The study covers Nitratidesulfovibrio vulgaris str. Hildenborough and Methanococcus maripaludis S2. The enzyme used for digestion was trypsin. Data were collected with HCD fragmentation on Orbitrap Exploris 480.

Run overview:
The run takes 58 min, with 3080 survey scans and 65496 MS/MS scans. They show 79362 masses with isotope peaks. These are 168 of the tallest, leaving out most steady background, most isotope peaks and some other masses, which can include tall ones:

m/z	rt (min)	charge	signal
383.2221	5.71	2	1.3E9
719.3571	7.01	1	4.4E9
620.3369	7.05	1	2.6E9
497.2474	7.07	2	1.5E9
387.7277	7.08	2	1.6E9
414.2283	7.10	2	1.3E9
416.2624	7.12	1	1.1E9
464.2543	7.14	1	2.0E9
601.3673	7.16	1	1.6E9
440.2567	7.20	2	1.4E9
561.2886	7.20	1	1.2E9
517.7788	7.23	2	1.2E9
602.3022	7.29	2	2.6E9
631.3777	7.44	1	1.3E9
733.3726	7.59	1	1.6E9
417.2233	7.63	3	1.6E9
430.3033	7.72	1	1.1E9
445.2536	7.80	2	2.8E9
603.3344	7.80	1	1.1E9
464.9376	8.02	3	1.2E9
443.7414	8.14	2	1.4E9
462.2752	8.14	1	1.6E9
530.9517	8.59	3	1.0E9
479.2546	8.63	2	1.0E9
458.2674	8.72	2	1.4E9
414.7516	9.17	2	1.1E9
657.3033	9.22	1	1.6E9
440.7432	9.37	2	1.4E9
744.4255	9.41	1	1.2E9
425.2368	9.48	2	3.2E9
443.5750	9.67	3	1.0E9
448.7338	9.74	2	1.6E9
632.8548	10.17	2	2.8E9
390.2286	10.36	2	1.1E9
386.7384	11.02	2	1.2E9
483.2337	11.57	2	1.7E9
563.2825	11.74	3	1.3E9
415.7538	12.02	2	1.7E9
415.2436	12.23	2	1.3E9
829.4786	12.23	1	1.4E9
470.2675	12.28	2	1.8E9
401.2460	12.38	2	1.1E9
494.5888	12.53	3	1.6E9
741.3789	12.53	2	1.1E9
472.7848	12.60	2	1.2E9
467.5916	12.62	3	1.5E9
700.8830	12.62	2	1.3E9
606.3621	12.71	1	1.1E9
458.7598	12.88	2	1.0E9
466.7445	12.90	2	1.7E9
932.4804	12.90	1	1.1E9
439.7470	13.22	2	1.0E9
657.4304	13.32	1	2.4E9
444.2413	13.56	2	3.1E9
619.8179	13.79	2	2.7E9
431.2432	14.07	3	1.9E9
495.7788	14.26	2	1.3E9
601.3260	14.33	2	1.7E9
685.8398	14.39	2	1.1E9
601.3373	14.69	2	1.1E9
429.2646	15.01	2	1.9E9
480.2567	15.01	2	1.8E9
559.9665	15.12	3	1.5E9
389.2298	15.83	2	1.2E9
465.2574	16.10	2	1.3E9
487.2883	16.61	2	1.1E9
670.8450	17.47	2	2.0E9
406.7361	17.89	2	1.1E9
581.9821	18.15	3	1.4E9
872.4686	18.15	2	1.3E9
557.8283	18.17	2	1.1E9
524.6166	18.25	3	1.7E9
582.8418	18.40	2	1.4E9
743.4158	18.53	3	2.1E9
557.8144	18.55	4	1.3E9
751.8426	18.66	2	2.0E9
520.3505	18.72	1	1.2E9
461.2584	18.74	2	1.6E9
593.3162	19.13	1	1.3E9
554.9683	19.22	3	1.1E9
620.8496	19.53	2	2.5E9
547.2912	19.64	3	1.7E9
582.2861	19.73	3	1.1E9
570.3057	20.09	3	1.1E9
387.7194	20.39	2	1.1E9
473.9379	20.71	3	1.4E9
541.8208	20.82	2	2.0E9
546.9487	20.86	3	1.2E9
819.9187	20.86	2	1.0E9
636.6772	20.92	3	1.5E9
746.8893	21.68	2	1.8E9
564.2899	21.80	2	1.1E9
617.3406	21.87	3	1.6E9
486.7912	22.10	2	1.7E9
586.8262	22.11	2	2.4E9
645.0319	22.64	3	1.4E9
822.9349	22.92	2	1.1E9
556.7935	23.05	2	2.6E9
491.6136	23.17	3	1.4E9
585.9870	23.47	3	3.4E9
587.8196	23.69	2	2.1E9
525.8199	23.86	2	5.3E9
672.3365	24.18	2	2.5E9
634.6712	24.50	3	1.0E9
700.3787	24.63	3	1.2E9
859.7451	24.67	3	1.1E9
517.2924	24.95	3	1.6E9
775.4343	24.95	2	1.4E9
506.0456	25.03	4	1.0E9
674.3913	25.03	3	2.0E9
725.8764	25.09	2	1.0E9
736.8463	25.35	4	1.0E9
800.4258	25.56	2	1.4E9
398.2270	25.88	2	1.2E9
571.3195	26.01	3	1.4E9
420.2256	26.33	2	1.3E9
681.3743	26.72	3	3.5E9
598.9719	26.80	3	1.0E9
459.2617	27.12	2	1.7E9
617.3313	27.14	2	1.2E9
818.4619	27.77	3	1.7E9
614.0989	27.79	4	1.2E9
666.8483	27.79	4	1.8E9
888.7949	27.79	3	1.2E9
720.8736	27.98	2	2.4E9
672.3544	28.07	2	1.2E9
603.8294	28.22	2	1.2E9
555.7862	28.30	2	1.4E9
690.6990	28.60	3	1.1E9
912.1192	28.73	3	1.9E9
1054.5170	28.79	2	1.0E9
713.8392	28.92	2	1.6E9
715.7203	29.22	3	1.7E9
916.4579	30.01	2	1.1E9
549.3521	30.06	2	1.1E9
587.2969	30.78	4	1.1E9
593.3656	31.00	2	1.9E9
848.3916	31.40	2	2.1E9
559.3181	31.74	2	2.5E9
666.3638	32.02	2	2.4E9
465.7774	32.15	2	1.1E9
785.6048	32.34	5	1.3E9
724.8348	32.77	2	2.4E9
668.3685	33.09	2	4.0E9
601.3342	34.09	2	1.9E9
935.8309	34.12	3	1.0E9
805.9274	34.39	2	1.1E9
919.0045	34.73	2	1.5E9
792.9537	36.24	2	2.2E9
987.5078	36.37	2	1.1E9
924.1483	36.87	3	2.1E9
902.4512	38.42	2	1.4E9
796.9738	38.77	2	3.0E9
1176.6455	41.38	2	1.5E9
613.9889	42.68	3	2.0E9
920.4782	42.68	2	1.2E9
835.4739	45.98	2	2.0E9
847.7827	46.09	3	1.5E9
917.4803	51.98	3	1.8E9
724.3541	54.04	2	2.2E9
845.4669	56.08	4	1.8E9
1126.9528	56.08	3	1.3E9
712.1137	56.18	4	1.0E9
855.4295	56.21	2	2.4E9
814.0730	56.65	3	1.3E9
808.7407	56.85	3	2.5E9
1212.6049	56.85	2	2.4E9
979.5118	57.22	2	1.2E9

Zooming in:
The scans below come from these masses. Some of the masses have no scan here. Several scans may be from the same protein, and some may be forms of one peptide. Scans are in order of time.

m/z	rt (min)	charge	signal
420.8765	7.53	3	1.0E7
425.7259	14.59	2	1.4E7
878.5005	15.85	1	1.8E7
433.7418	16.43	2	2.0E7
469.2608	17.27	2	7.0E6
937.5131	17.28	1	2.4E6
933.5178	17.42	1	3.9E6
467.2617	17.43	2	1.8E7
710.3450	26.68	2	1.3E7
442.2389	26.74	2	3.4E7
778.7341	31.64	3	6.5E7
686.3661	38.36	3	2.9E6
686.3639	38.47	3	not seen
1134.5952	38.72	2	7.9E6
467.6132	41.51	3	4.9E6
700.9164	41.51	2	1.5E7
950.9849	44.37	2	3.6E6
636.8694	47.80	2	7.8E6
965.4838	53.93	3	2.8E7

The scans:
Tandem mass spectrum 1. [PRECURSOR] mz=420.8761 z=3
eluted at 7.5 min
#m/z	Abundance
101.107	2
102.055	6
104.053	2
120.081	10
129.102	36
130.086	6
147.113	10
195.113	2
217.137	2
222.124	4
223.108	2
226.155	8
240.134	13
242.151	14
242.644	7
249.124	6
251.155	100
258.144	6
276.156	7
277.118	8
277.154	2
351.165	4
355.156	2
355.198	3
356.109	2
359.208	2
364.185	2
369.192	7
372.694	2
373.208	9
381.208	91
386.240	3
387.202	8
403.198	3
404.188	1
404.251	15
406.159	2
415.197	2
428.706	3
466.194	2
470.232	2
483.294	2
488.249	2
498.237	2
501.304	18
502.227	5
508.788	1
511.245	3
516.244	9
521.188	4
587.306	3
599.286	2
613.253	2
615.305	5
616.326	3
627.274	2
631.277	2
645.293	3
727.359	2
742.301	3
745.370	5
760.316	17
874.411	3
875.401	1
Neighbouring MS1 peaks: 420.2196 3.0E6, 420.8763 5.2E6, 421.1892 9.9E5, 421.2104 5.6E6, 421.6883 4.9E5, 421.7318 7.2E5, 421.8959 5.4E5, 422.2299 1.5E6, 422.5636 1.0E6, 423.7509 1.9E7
Proposed peptide: none found

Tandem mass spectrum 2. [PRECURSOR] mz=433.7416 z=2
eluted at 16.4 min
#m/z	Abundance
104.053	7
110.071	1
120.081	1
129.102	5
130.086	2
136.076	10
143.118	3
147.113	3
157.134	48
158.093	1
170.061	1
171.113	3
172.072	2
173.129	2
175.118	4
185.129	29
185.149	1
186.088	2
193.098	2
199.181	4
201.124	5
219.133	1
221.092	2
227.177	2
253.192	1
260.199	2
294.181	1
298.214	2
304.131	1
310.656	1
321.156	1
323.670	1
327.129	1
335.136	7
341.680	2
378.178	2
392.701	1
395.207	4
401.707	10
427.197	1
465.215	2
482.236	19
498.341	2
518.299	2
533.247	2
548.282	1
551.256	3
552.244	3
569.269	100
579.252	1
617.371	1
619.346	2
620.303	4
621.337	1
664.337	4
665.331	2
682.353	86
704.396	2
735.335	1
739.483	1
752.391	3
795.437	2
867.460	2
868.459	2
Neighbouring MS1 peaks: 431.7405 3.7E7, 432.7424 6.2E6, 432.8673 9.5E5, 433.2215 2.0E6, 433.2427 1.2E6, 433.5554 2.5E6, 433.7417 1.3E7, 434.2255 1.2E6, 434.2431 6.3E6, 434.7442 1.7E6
Proposed peptide: ALISSGYR, 0.99
From: 2-hydroxyglutaryl-CoA dehydratase (Component A) related protein (MMP0608, Q6LZL6)
Marked peaks: 175.118 [y1], 395.207 [y3], 482.236 [y4], 569.269 [y5], 682.353 [y6], 341.680 [y6++], 795.437 [y7], 185.129 [b2], 298.214 [b3], 158.093 [y1-NH3], 321.156 [y2-NH3], 378.178 [y3-NH3], 465.215 [y4-NH3], 551.256 [y5-H2O], 552.244 [y5-NH3], 664.337 [y6-H2O], 665.331 [y6-NH3], 157.134 [a2], 173.129 [int IS-CO], 193.098 [int GY-CO], 199.181 [int LI-CO], 201.124 [int IS], 221.092 [int GY], 227.177 [int LI], 136.076 [imm(Y)]

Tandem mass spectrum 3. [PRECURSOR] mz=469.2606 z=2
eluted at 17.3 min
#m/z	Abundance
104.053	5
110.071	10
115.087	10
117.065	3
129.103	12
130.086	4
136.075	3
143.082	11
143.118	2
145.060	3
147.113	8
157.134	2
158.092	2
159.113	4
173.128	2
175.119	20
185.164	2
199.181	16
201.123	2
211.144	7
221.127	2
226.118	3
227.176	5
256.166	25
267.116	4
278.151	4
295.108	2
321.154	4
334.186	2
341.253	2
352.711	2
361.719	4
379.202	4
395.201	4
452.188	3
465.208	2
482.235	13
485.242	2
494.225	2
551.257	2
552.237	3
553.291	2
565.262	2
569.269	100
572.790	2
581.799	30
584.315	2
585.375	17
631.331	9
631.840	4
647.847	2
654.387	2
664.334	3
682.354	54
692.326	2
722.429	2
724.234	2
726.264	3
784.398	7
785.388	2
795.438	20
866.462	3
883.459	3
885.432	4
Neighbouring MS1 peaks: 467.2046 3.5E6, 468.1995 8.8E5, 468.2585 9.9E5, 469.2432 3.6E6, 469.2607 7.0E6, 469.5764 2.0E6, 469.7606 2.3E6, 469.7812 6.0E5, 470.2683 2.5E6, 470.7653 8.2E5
Against scan 2, this peptide measures about 71.04 Da heavier. Shared peaks include that scan's y1, y3, y4, y5, y6 and y7. Moved by the same mass: that scan's b2 to 256.166 (b3 here).
Proposed peptide: AALISSGYR, 0.99
From: 2-hydroxyglutaryl-CoA dehydratase (Component A) related protein (MMP0608, Q6LZL6)
Marked peaks: 175.119 [y1], 395.201 [y3], 482.235 [y4], 569.269 [y5], 682.354 [y6], 795.438 [y7], 143.082 [b2], 256.166 [b3], 158.092 [y1-NH3], 321.154 [y2-NH3], 465.208 [y4-NH3], 551.257 [y5-H2O], 552.237 [y5-NH3], 115.087 [a2], 117.065 [int SG-CO], 145.060 [int SG], 173.128 [int IS-CO], 199.181 [int LI-CO], 201.123 [int IS], 227.176 [int LI], 136.075 [imm(Y)]

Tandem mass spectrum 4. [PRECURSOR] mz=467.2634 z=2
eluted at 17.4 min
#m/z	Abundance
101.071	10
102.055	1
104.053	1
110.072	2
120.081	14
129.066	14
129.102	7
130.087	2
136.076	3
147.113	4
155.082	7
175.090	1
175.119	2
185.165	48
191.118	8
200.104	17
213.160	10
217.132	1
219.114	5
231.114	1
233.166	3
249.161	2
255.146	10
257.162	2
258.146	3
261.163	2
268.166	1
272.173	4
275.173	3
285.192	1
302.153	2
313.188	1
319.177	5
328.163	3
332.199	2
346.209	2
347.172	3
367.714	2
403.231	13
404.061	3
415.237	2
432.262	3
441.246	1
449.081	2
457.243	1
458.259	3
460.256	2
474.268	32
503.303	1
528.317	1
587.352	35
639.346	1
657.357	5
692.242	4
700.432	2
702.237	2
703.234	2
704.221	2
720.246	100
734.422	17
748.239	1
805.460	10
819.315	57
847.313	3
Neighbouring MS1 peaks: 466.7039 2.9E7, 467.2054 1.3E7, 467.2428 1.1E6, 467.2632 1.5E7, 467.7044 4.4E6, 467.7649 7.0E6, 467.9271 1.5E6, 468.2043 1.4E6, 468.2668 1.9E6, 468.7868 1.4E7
Proposed peptide: GAAFLAGAQK, 0.99
From: 2-hydroxyglutaryl-CoA dehydratase (Component A) related protein (MMP0608, Q6LZL6)
Marked peaks: 147.113 [y1], 275.173 [y2], 346.209 [y3], 403.231 [y4], 474.268 [y5], 587.352 [y6], 734.422 [y7], 367.714 [y7++], 805.460 [y8], 129.066 [b2], 200.104 [b3], 347.172 [b4], 460.256 [b5], 129.102 [y1-H2O], 130.087 [y1-NH3], 257.162 [y2-H2O], 258.146 [y2-NH3], 457.243 [y5-NH3], 101.071 [a2], 319.177 [a4], 432.262 [a5], 458.259 [p-H2O++], 313.188 [int LAGA], 328.163 [int AGAQ], 332.199 [int AFL], 120.081 [imm(F)]

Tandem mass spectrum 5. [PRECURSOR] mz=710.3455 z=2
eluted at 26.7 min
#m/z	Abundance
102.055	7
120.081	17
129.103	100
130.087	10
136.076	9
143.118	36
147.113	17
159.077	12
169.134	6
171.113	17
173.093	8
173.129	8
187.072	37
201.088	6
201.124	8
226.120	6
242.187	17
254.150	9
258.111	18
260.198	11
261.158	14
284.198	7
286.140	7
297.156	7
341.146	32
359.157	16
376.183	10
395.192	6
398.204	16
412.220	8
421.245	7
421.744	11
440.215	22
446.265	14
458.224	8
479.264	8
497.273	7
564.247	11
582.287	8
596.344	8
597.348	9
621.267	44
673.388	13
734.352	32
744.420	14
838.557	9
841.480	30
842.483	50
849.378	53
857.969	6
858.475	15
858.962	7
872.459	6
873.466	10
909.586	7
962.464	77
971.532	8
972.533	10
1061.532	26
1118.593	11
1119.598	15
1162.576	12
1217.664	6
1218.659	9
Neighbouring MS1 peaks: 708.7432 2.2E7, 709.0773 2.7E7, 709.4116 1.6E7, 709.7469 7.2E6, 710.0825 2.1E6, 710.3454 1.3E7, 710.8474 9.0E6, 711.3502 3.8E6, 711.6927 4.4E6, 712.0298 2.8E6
Proposed peptide: GEATVIDIGGMDNK, 0.99
From: 2-hydroxyglutaryl-CoA dehydratase (Component A) related protein (MMP0608, Q6LZL6)
Marked peaks: 147.113 [y1], 261.158 [y2], 376.183 [y3], 564.247 [y5], 621.267 [y6], 734.352 [y7], 849.378 [y8], 962.464 [y9], 1061.532 [y10], 1162.576 [y11], 187.072 [b2], 258.111 [b3], 359.157 [b4], 458.224 [b5], 129.103 [y1-H2O], 130.087 [y1-NH3], 341.146 [b4-H2O], 440.215 [b5-H2O], 159.077 [a2], 143.118 [int IG-CO], 171.113 [int IG], 173.093 [int AT], 173.129 [int TV-CO], 201.088 [int EA], 201.124 [int TV], 286.140 [int DIG], 102.055 [imm(E)]

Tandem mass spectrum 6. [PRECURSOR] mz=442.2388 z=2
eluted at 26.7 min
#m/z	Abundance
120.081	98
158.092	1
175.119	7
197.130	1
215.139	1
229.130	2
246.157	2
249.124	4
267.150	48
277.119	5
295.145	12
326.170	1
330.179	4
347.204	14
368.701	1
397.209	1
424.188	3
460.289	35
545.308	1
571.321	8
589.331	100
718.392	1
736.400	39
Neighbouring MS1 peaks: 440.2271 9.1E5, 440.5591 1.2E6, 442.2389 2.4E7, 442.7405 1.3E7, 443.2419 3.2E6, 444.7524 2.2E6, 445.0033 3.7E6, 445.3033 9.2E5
Proposed peptide: FFEITAR, 0.99
From: 2-hydroxyglutaryl-CoA dehydratase (Component A) related protein (MMP0608, Q6LZL6)
Marked peaks: 175.119 [y1], 246.157 [y2], 347.204 [y3], 460.289 [y4], 589.331 [y5], 736.400 [y6], 368.701 [y6++], 295.145 [b2], 424.188 [b3], 158.092 [y1-NH3], 229.130 [y2-NH3], 330.179 [y3-NH3], 571.321 [y5-H2O], 718.392 [y6-H2O], 267.150 [a2], 197.130 [int IT-H2O], 215.139 [int IT], 249.124 [int FE-CO], 277.119 [int FE], 120.081 [imm(F)]

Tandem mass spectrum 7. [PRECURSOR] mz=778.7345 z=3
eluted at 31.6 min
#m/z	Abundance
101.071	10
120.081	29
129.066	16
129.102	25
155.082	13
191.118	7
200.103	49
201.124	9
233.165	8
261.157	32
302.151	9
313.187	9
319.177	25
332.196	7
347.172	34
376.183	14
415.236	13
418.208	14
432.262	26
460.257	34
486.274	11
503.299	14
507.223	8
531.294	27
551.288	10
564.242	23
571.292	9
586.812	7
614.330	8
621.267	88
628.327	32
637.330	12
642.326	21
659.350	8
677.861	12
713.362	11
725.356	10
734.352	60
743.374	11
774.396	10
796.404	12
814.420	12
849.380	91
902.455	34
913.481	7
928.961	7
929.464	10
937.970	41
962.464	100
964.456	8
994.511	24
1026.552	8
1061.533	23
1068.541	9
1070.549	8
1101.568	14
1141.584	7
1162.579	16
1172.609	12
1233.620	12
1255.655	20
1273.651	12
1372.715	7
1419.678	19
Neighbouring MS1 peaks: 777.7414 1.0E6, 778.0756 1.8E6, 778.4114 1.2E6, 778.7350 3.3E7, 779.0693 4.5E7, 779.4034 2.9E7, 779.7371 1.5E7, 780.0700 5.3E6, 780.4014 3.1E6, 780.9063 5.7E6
Relative to scan 5, the neutral mass is about 914.51 Da heavier. Recurring here: scan 5's y3, y5, y6, y7, y8, y9, y10 and y11. Moved by the same mass: scan 5's b2 to 1101.568 (b12 here), b3 to 1172.609 (b13 here), b4 to 1273.651 (b14 here), b5 to 1372.715 (b15 here).
Proposed peptide: GAAFLAGAQKGEATVIDIGGMDNK, 0.99
From: 2-hydroxyglutaryl-CoA dehydratase (Component A) related protein (MMP0608, Q6LZL6)
Marked peaks: 261.157 [y2], 376.183 [y3], 507.223 [y4], 564.242 [y5], 621.267 [y6], 734.352 [y7], 849.380 [y8], 962.464 [y9], 1061.533 [y10], 1162.579 [y11], 1233.620 [y12], 1419.678 [y14], 774.396 [y15++], 902.455 [y18++], 937.970 [y19++], 994.511 [y20++], 129.066 [b2], 200.103 [b3], 347.172 [b4], 460.257 [b5], 531.294 [b6], 659.350 [b8], 1101.568 [b12], 551.288 [b12++], 1172.609 [b13], 586.812 [b13++], 1273.651 [b14], 637.330 [b14++], 1372.715 [b15], 129.102 [y1-H2O], 928.961 [y19-H2O++], 929.464 [y19-NH3++], 1255.655 [b14-H2O], 628.327 [b14-H2O++], 677.861 [b15-H2O++], 101.071 [a2], 319.177 [a4], 432.262 [a5], 503.299 [a6], 201.124 [int TV], 313.187 [int LAGA], 332.196 [int AFL], 120.081 [imm(F)]

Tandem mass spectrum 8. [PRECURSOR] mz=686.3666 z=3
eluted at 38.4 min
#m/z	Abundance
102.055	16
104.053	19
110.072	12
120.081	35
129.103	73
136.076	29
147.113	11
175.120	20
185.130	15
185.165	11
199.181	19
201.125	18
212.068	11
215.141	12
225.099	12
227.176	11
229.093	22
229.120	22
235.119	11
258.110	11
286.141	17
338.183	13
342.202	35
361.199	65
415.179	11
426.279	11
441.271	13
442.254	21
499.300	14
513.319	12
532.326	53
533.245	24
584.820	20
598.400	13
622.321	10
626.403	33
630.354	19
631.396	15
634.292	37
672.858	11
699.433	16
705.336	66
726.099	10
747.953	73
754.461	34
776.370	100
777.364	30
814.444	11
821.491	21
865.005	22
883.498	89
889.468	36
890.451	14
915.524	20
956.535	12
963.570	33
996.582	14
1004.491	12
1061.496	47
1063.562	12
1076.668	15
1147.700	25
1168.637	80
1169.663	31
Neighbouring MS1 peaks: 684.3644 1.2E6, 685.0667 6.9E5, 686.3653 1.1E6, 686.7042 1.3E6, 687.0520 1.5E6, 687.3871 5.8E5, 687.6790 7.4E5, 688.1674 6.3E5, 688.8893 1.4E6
Proposed peptide: RLGVSIQELGDIAATGDWR, 0.99
From: 2-hydroxyglutaryl-CoA dehydratase (Component A) related protein (MMP0608, Q6LZL6)
Marked peaks: 175.120 [y1], 361.199 [y2], 533.245 [y4], 634.292 [y5], 705.336 [y6], 776.370 [y7], 889.468 [y8], 1004.491 [y9], 1061.496 [y10], 426.279 [b4], 513.319 [b5], 626.403 [b6], 754.461 [b7], 883.498 [b8], 442.254 [b8++], 996.582 [b9], 1168.637 [b11], 584.820 [b11++], 598.400 [a6], 185.130 [int IA], 201.125 [int SI], 229.120 [int DI], 258.110 [int QE], 286.141 [int LGD], 102.055 [imm(E)]

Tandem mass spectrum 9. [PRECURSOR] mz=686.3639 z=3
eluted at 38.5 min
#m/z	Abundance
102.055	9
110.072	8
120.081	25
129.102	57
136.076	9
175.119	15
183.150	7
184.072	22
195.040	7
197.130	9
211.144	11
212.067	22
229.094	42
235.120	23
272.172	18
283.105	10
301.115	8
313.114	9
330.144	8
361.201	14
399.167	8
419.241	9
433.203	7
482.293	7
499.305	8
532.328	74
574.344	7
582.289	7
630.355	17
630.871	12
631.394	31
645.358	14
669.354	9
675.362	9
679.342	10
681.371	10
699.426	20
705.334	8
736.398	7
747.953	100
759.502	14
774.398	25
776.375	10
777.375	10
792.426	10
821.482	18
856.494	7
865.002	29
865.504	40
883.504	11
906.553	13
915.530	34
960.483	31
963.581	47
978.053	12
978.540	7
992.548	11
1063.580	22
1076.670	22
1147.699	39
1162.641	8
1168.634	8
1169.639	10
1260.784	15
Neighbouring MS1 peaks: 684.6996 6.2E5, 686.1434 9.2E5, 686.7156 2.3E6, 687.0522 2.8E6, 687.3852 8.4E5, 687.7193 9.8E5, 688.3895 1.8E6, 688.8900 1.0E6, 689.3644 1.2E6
The same precursor as scan 8 and at about the same time. Shared peaks include that scan's b8, b11, y1, y2, y6 and y7.
Proposed peptide: RLGVSIQELGDIAATGDWR, 0.90
From: 2-hydroxyglutaryl-CoA dehydratase (Component A) related protein (MMP0608, Q6LZL6)
Marked peaks: 175.119 [y1], 361.201 [y2], 705.334 [y6], 776.375 [y7], 883.504 [b8], 1168.634 [b11], 865.504 [b8-H2O], 102.055 [imm(E)], 1169.639 [b11 M+1]

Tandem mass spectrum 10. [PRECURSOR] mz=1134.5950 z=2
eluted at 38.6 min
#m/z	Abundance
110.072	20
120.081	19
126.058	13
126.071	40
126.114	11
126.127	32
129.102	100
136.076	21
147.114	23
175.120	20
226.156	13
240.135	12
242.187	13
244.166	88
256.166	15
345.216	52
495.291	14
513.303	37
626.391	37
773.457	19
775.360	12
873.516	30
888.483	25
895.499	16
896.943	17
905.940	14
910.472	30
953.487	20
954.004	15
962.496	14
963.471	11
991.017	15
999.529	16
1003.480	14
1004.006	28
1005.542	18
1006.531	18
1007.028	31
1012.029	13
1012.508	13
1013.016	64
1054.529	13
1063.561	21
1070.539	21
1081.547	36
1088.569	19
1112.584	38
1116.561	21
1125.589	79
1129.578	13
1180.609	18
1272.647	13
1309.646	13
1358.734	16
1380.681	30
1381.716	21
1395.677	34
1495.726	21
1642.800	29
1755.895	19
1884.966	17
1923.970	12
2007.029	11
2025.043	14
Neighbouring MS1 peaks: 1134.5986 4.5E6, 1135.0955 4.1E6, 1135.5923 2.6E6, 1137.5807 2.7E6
Proposed peptide: no peptide assigned

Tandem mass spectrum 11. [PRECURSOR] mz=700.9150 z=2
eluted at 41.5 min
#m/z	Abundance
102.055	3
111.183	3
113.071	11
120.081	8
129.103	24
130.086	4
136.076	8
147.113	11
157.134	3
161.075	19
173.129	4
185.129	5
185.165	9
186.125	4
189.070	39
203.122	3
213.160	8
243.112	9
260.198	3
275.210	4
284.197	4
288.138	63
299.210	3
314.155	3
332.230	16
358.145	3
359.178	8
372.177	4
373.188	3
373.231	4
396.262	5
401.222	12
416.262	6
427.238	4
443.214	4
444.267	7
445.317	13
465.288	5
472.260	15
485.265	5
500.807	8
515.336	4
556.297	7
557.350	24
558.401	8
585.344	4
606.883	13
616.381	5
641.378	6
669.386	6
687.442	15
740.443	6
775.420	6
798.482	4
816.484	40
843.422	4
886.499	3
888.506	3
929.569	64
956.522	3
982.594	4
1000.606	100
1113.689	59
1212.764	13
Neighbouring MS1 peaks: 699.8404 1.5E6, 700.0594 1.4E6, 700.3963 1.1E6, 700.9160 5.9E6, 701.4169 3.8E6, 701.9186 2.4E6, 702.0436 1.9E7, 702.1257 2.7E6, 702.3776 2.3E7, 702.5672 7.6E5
Proposed peptide: GMVLALEEILGKK, 0.99
From: 2-hydroxyglutaryl-CoA dehydratase (Component A) related protein (MMP0608, Q6LZL6)
Marked peaks: 147.113 [y1], 275.210 [y2], 332.230 [y3], 445.317 [y4], 558.401 [y5], 687.442 [y6], 816.484 [y7], 929.569 [y8], 465.288 [y8++], 1000.606 [y9], 500.807 [y9++], 1113.689 [y10], 557.350 [y10++], 1212.764 [y11], 606.883 [y11++], 189.070 [b2], 288.138 [b3], 401.222 [b4], 472.260 [b5], 585.344 [b6], 843.422 [b8], 956.522 [b9], 129.103 [y1-H2O], 130.086 [y1-NH3], 982.594 [y9-H2O], 161.075 [a2], 373.231 [a4], 444.267 [a5], 157.134 [int LA-CO], 185.129 [int LA], 185.165 [int VL-CO], 186.125 [int GK], 213.160 [int VL], 284.197 [int VLA], 299.210 [int LGK], 372.177 [int LEE], 443.214 [int ALEE], 485.265 [int LEEI], 102.055 [imm(E)]

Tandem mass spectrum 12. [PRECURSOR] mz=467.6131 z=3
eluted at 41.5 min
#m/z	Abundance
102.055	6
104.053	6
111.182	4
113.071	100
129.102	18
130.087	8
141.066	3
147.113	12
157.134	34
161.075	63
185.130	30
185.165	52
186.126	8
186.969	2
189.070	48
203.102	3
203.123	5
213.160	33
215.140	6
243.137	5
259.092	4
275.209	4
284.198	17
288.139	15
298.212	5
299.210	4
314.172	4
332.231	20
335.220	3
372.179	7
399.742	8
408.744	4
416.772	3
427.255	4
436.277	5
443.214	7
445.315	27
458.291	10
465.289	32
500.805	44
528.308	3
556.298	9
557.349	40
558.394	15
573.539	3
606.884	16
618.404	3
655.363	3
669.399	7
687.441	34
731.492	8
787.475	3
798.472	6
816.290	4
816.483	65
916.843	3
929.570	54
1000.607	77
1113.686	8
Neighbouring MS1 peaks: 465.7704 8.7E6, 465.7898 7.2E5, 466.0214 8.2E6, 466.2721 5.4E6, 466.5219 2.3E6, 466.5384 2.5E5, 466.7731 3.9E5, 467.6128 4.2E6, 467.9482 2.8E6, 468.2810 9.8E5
The same neutral mass as scan 11, at another charge and at about the same time. The peaks in common include that scan's y7, y8, y8++, y9, y9++, y10, y10++ and y11++.
Proposed peptide: GMVLALEEILGKK, 0.99
From: 2-hydroxyglutaryl-CoA dehydratase (Component A) related protein (MMP0608, Q6LZL6)
Marked peaks: 147.113 [y1], 275.209 [y2], 332.231 [y3], 445.315 [y4], 558.394 [y5], 687.441 [y6], 816.483 [y7], 408.744 [y7++], 929.570 [y8], 465.289 [y8++], 1000.607 [y9], 500.805 [y9++], 1113.686 [y10], 557.349 [y10++], 606.884 [y11++], 189.070 [b2], 288.139 [b3], 129.102 [y1-H2O], 130.087 [y1-NH3], 335.220 [y6-H2O++], 798.472 [y7-H2O], 399.742 [y7-H2O++], 161.075 [a2], 157.134 [int LA-CO], 185.130 [int LA], 185.165 [int VL-CO], 186.126 [int GK], 213.160 [int VL], 215.140 [int LE-CO], 243.137 [int LE], 259.092 [int EE], 284.198 [int VLA], 298.212 [int LAL], 299.210 [int LGK], 314.172 [int ALE], 372.179 [int LEE], 427.255 [int LALE], 443.214 [int ALEE], 102.055 [imm(E)], 104.053 [imm(M)]

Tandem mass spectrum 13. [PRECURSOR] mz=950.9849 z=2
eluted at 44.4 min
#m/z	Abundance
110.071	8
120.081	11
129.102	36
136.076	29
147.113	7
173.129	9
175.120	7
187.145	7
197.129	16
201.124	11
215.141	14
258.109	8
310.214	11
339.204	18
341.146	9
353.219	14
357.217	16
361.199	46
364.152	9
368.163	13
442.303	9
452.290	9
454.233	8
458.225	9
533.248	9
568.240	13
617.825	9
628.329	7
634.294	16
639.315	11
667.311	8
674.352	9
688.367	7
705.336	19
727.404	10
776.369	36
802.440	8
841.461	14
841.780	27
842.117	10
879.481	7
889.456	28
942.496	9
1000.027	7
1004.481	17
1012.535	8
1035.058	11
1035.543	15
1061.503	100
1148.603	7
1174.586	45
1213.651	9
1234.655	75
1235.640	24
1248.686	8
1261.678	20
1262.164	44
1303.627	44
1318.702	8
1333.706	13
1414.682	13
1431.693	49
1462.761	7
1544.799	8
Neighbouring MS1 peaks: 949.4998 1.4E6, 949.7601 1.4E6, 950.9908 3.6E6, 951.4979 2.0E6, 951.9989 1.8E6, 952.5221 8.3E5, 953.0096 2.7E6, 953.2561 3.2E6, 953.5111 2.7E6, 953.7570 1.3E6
Against scan 9, the neutral mass is about 156.11 Da lighter. Recurring here: scan 9's y1, y2, y6 and y7. Shifted by that mass: that scan's b8 to 727.404 (b7 here), b11 to 1012.535 (b10 here).
Proposed peptide: LGVSIQELGDIAATGDWR, 0.90
From: 2-hydroxyglutaryl-CoA dehydratase (Component A) related protein (MMP0608, Q6LZL6)
Marked peaks: 175.120 [y1], 361.199 [y2], 533.248 [y4], 634.294 [y5], 705.336 [y6], 776.369 [y7], 889.456 [y8], 1004.481 [y9], 1061.503 [y10], 1174.586 [y11], 1303.627 [y12], 1431.693 [y13], 357.217 [b4], 727.404 [b7], 1012.535 [b10], 1414.682 [y13-NH3], 339.204 [b4-H2O], 452.290 [b5-H2O], 942.496 [p-NH3++], 173.129 [int SI-CO], 201.124 [int SI], 258.109 [int QE], 458.225 [int SIQE]

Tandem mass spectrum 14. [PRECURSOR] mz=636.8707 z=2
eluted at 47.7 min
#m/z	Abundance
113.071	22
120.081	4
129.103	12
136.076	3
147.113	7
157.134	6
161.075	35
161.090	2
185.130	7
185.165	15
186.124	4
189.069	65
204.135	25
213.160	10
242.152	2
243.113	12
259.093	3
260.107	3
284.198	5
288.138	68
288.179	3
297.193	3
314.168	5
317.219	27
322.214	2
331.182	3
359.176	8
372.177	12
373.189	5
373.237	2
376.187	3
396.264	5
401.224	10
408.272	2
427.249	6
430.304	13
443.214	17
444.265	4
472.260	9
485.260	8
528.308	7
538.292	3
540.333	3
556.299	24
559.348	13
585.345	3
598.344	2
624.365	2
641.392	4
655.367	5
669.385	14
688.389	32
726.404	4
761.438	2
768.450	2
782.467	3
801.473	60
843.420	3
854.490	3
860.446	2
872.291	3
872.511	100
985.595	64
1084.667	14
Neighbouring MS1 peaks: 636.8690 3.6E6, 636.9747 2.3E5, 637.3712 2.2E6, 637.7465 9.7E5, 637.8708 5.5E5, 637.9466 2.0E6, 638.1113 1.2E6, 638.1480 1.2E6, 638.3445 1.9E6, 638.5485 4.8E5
Compared with scan 11, this peptide measures about 128.09 Da lighter. Recurring here: scan 11's b2, b3, b4, b5, b6 and y1. Shifted by that mass: that scan's y3 to 204.135 (y2 here), y5 to 430.304 (y4 here), y6 to 559.348 (y5 here), y7 to 688.389 (y6 here), y8 to 801.473 (y7 here).
Proposed peptide: GMVLALEEILGK, 0.99
From: 2-hydroxyglutaryl-CoA dehydratase (Component A) related protein (MMP0608, Q6LZL6)
Marked peaks: 147.113 [y1], 204.135 [y2], 317.219 [y3], 430.304 [y4], 559.348 [y5], 688.389 [y6], 801.473 [y7], 872.511 [y8], 985.595 [y9], 1084.667 [y10], 189.069 [b2], 288.138 [b3], 401.224 [b4], 472.260 [b5], 585.345 [b6], 129.103 [y1-H2O], 186.124 [y2-H2O], 161.075 [a2], 444.265 [a5], 157.134 [int LA-CO], 185.130 [int LA], 185.165 [int VL-CO], 213.160 [int VL], 259.093 [int EE], 284.198 [int VLA], 372.177 [int LEE], 443.214 [int ALEE], 485.260 [int LEEI]

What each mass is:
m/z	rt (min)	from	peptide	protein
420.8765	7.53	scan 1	no label	-
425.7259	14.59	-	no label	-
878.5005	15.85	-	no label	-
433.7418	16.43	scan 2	ALISSGYR	2-hydroxyglutaryl-CoA dehydratase (Component A) related protein (Q6LZL6)
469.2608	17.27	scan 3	AALISSGYR	2-hydroxyglutaryl-CoA dehydratase (Component A) related protein (Q6LZL6)
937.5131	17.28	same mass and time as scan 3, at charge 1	AALISSGYR	2-hydroxyglutaryl-CoA dehydratase (Component A) related protein (Q6LZL6)
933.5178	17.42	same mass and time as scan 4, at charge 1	GAAFLAGAQK	2-hydroxyglutaryl-CoA dehydratase (Component A) related protein (Q6LZL6)
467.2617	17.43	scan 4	GAAFLAGAQK	2-hydroxyglutaryl-CoA dehydratase (Component A) related protein (Q6LZL6)
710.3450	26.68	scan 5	GEATVIDIGGMDNK	2-hydroxyglutaryl-CoA dehydratase (Component A) related protein (Q6LZL6)
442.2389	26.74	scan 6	FFEITAR	2-hydroxyglutaryl-CoA dehydratase (Component A) related protein (Q6LZL6)
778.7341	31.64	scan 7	GAAFLAGAQKGEATVIDIGGMDNK	2-hydroxyglutaryl-CoA dehydratase (Component A) related protein (Q6LZL6)
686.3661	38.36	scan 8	RLGVSIQELGDIAATGDWR	2-hydroxyglutaryl-CoA dehydratase (Component A) related protein (Q6LZL6)
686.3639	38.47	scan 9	RLGVSIQELGDIAATGDWR	2-hydroxyglutaryl-CoA dehydratase (Component A) related protein (Q6LZL6)
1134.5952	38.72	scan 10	no label	-
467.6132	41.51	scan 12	GMVLALEEILGKK	2-hydroxyglutaryl-CoA dehydratase (Component A) related protein (Q6LZL6)
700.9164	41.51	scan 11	GMVLALEEILGKK	2-hydroxyglutaryl-CoA dehydratase (Component A) related protein (Q6LZL6)
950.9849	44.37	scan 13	LGVSIQELGDIAATGDWR	2-hydroxyglutaryl-CoA dehydratase (Component A) related protein (Q6LZL6)
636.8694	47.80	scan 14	GMVLALEEILGK	2-hydroxyglutaryl-CoA dehydratase (Component A) related protein (Q6LZL6)
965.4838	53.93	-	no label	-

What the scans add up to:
- Scans 2, 3, 4, 5, 6, 7, 8, 9, 11, 12, 13 and 14: 10 peptides of 2-hydroxyglutaryl-CoA dehydratase (Component A) related protein (MMP0608, Q6LZL6). These scans cover residues 233-256, 281-306, 372-384 and 399-407 of its 411 residues.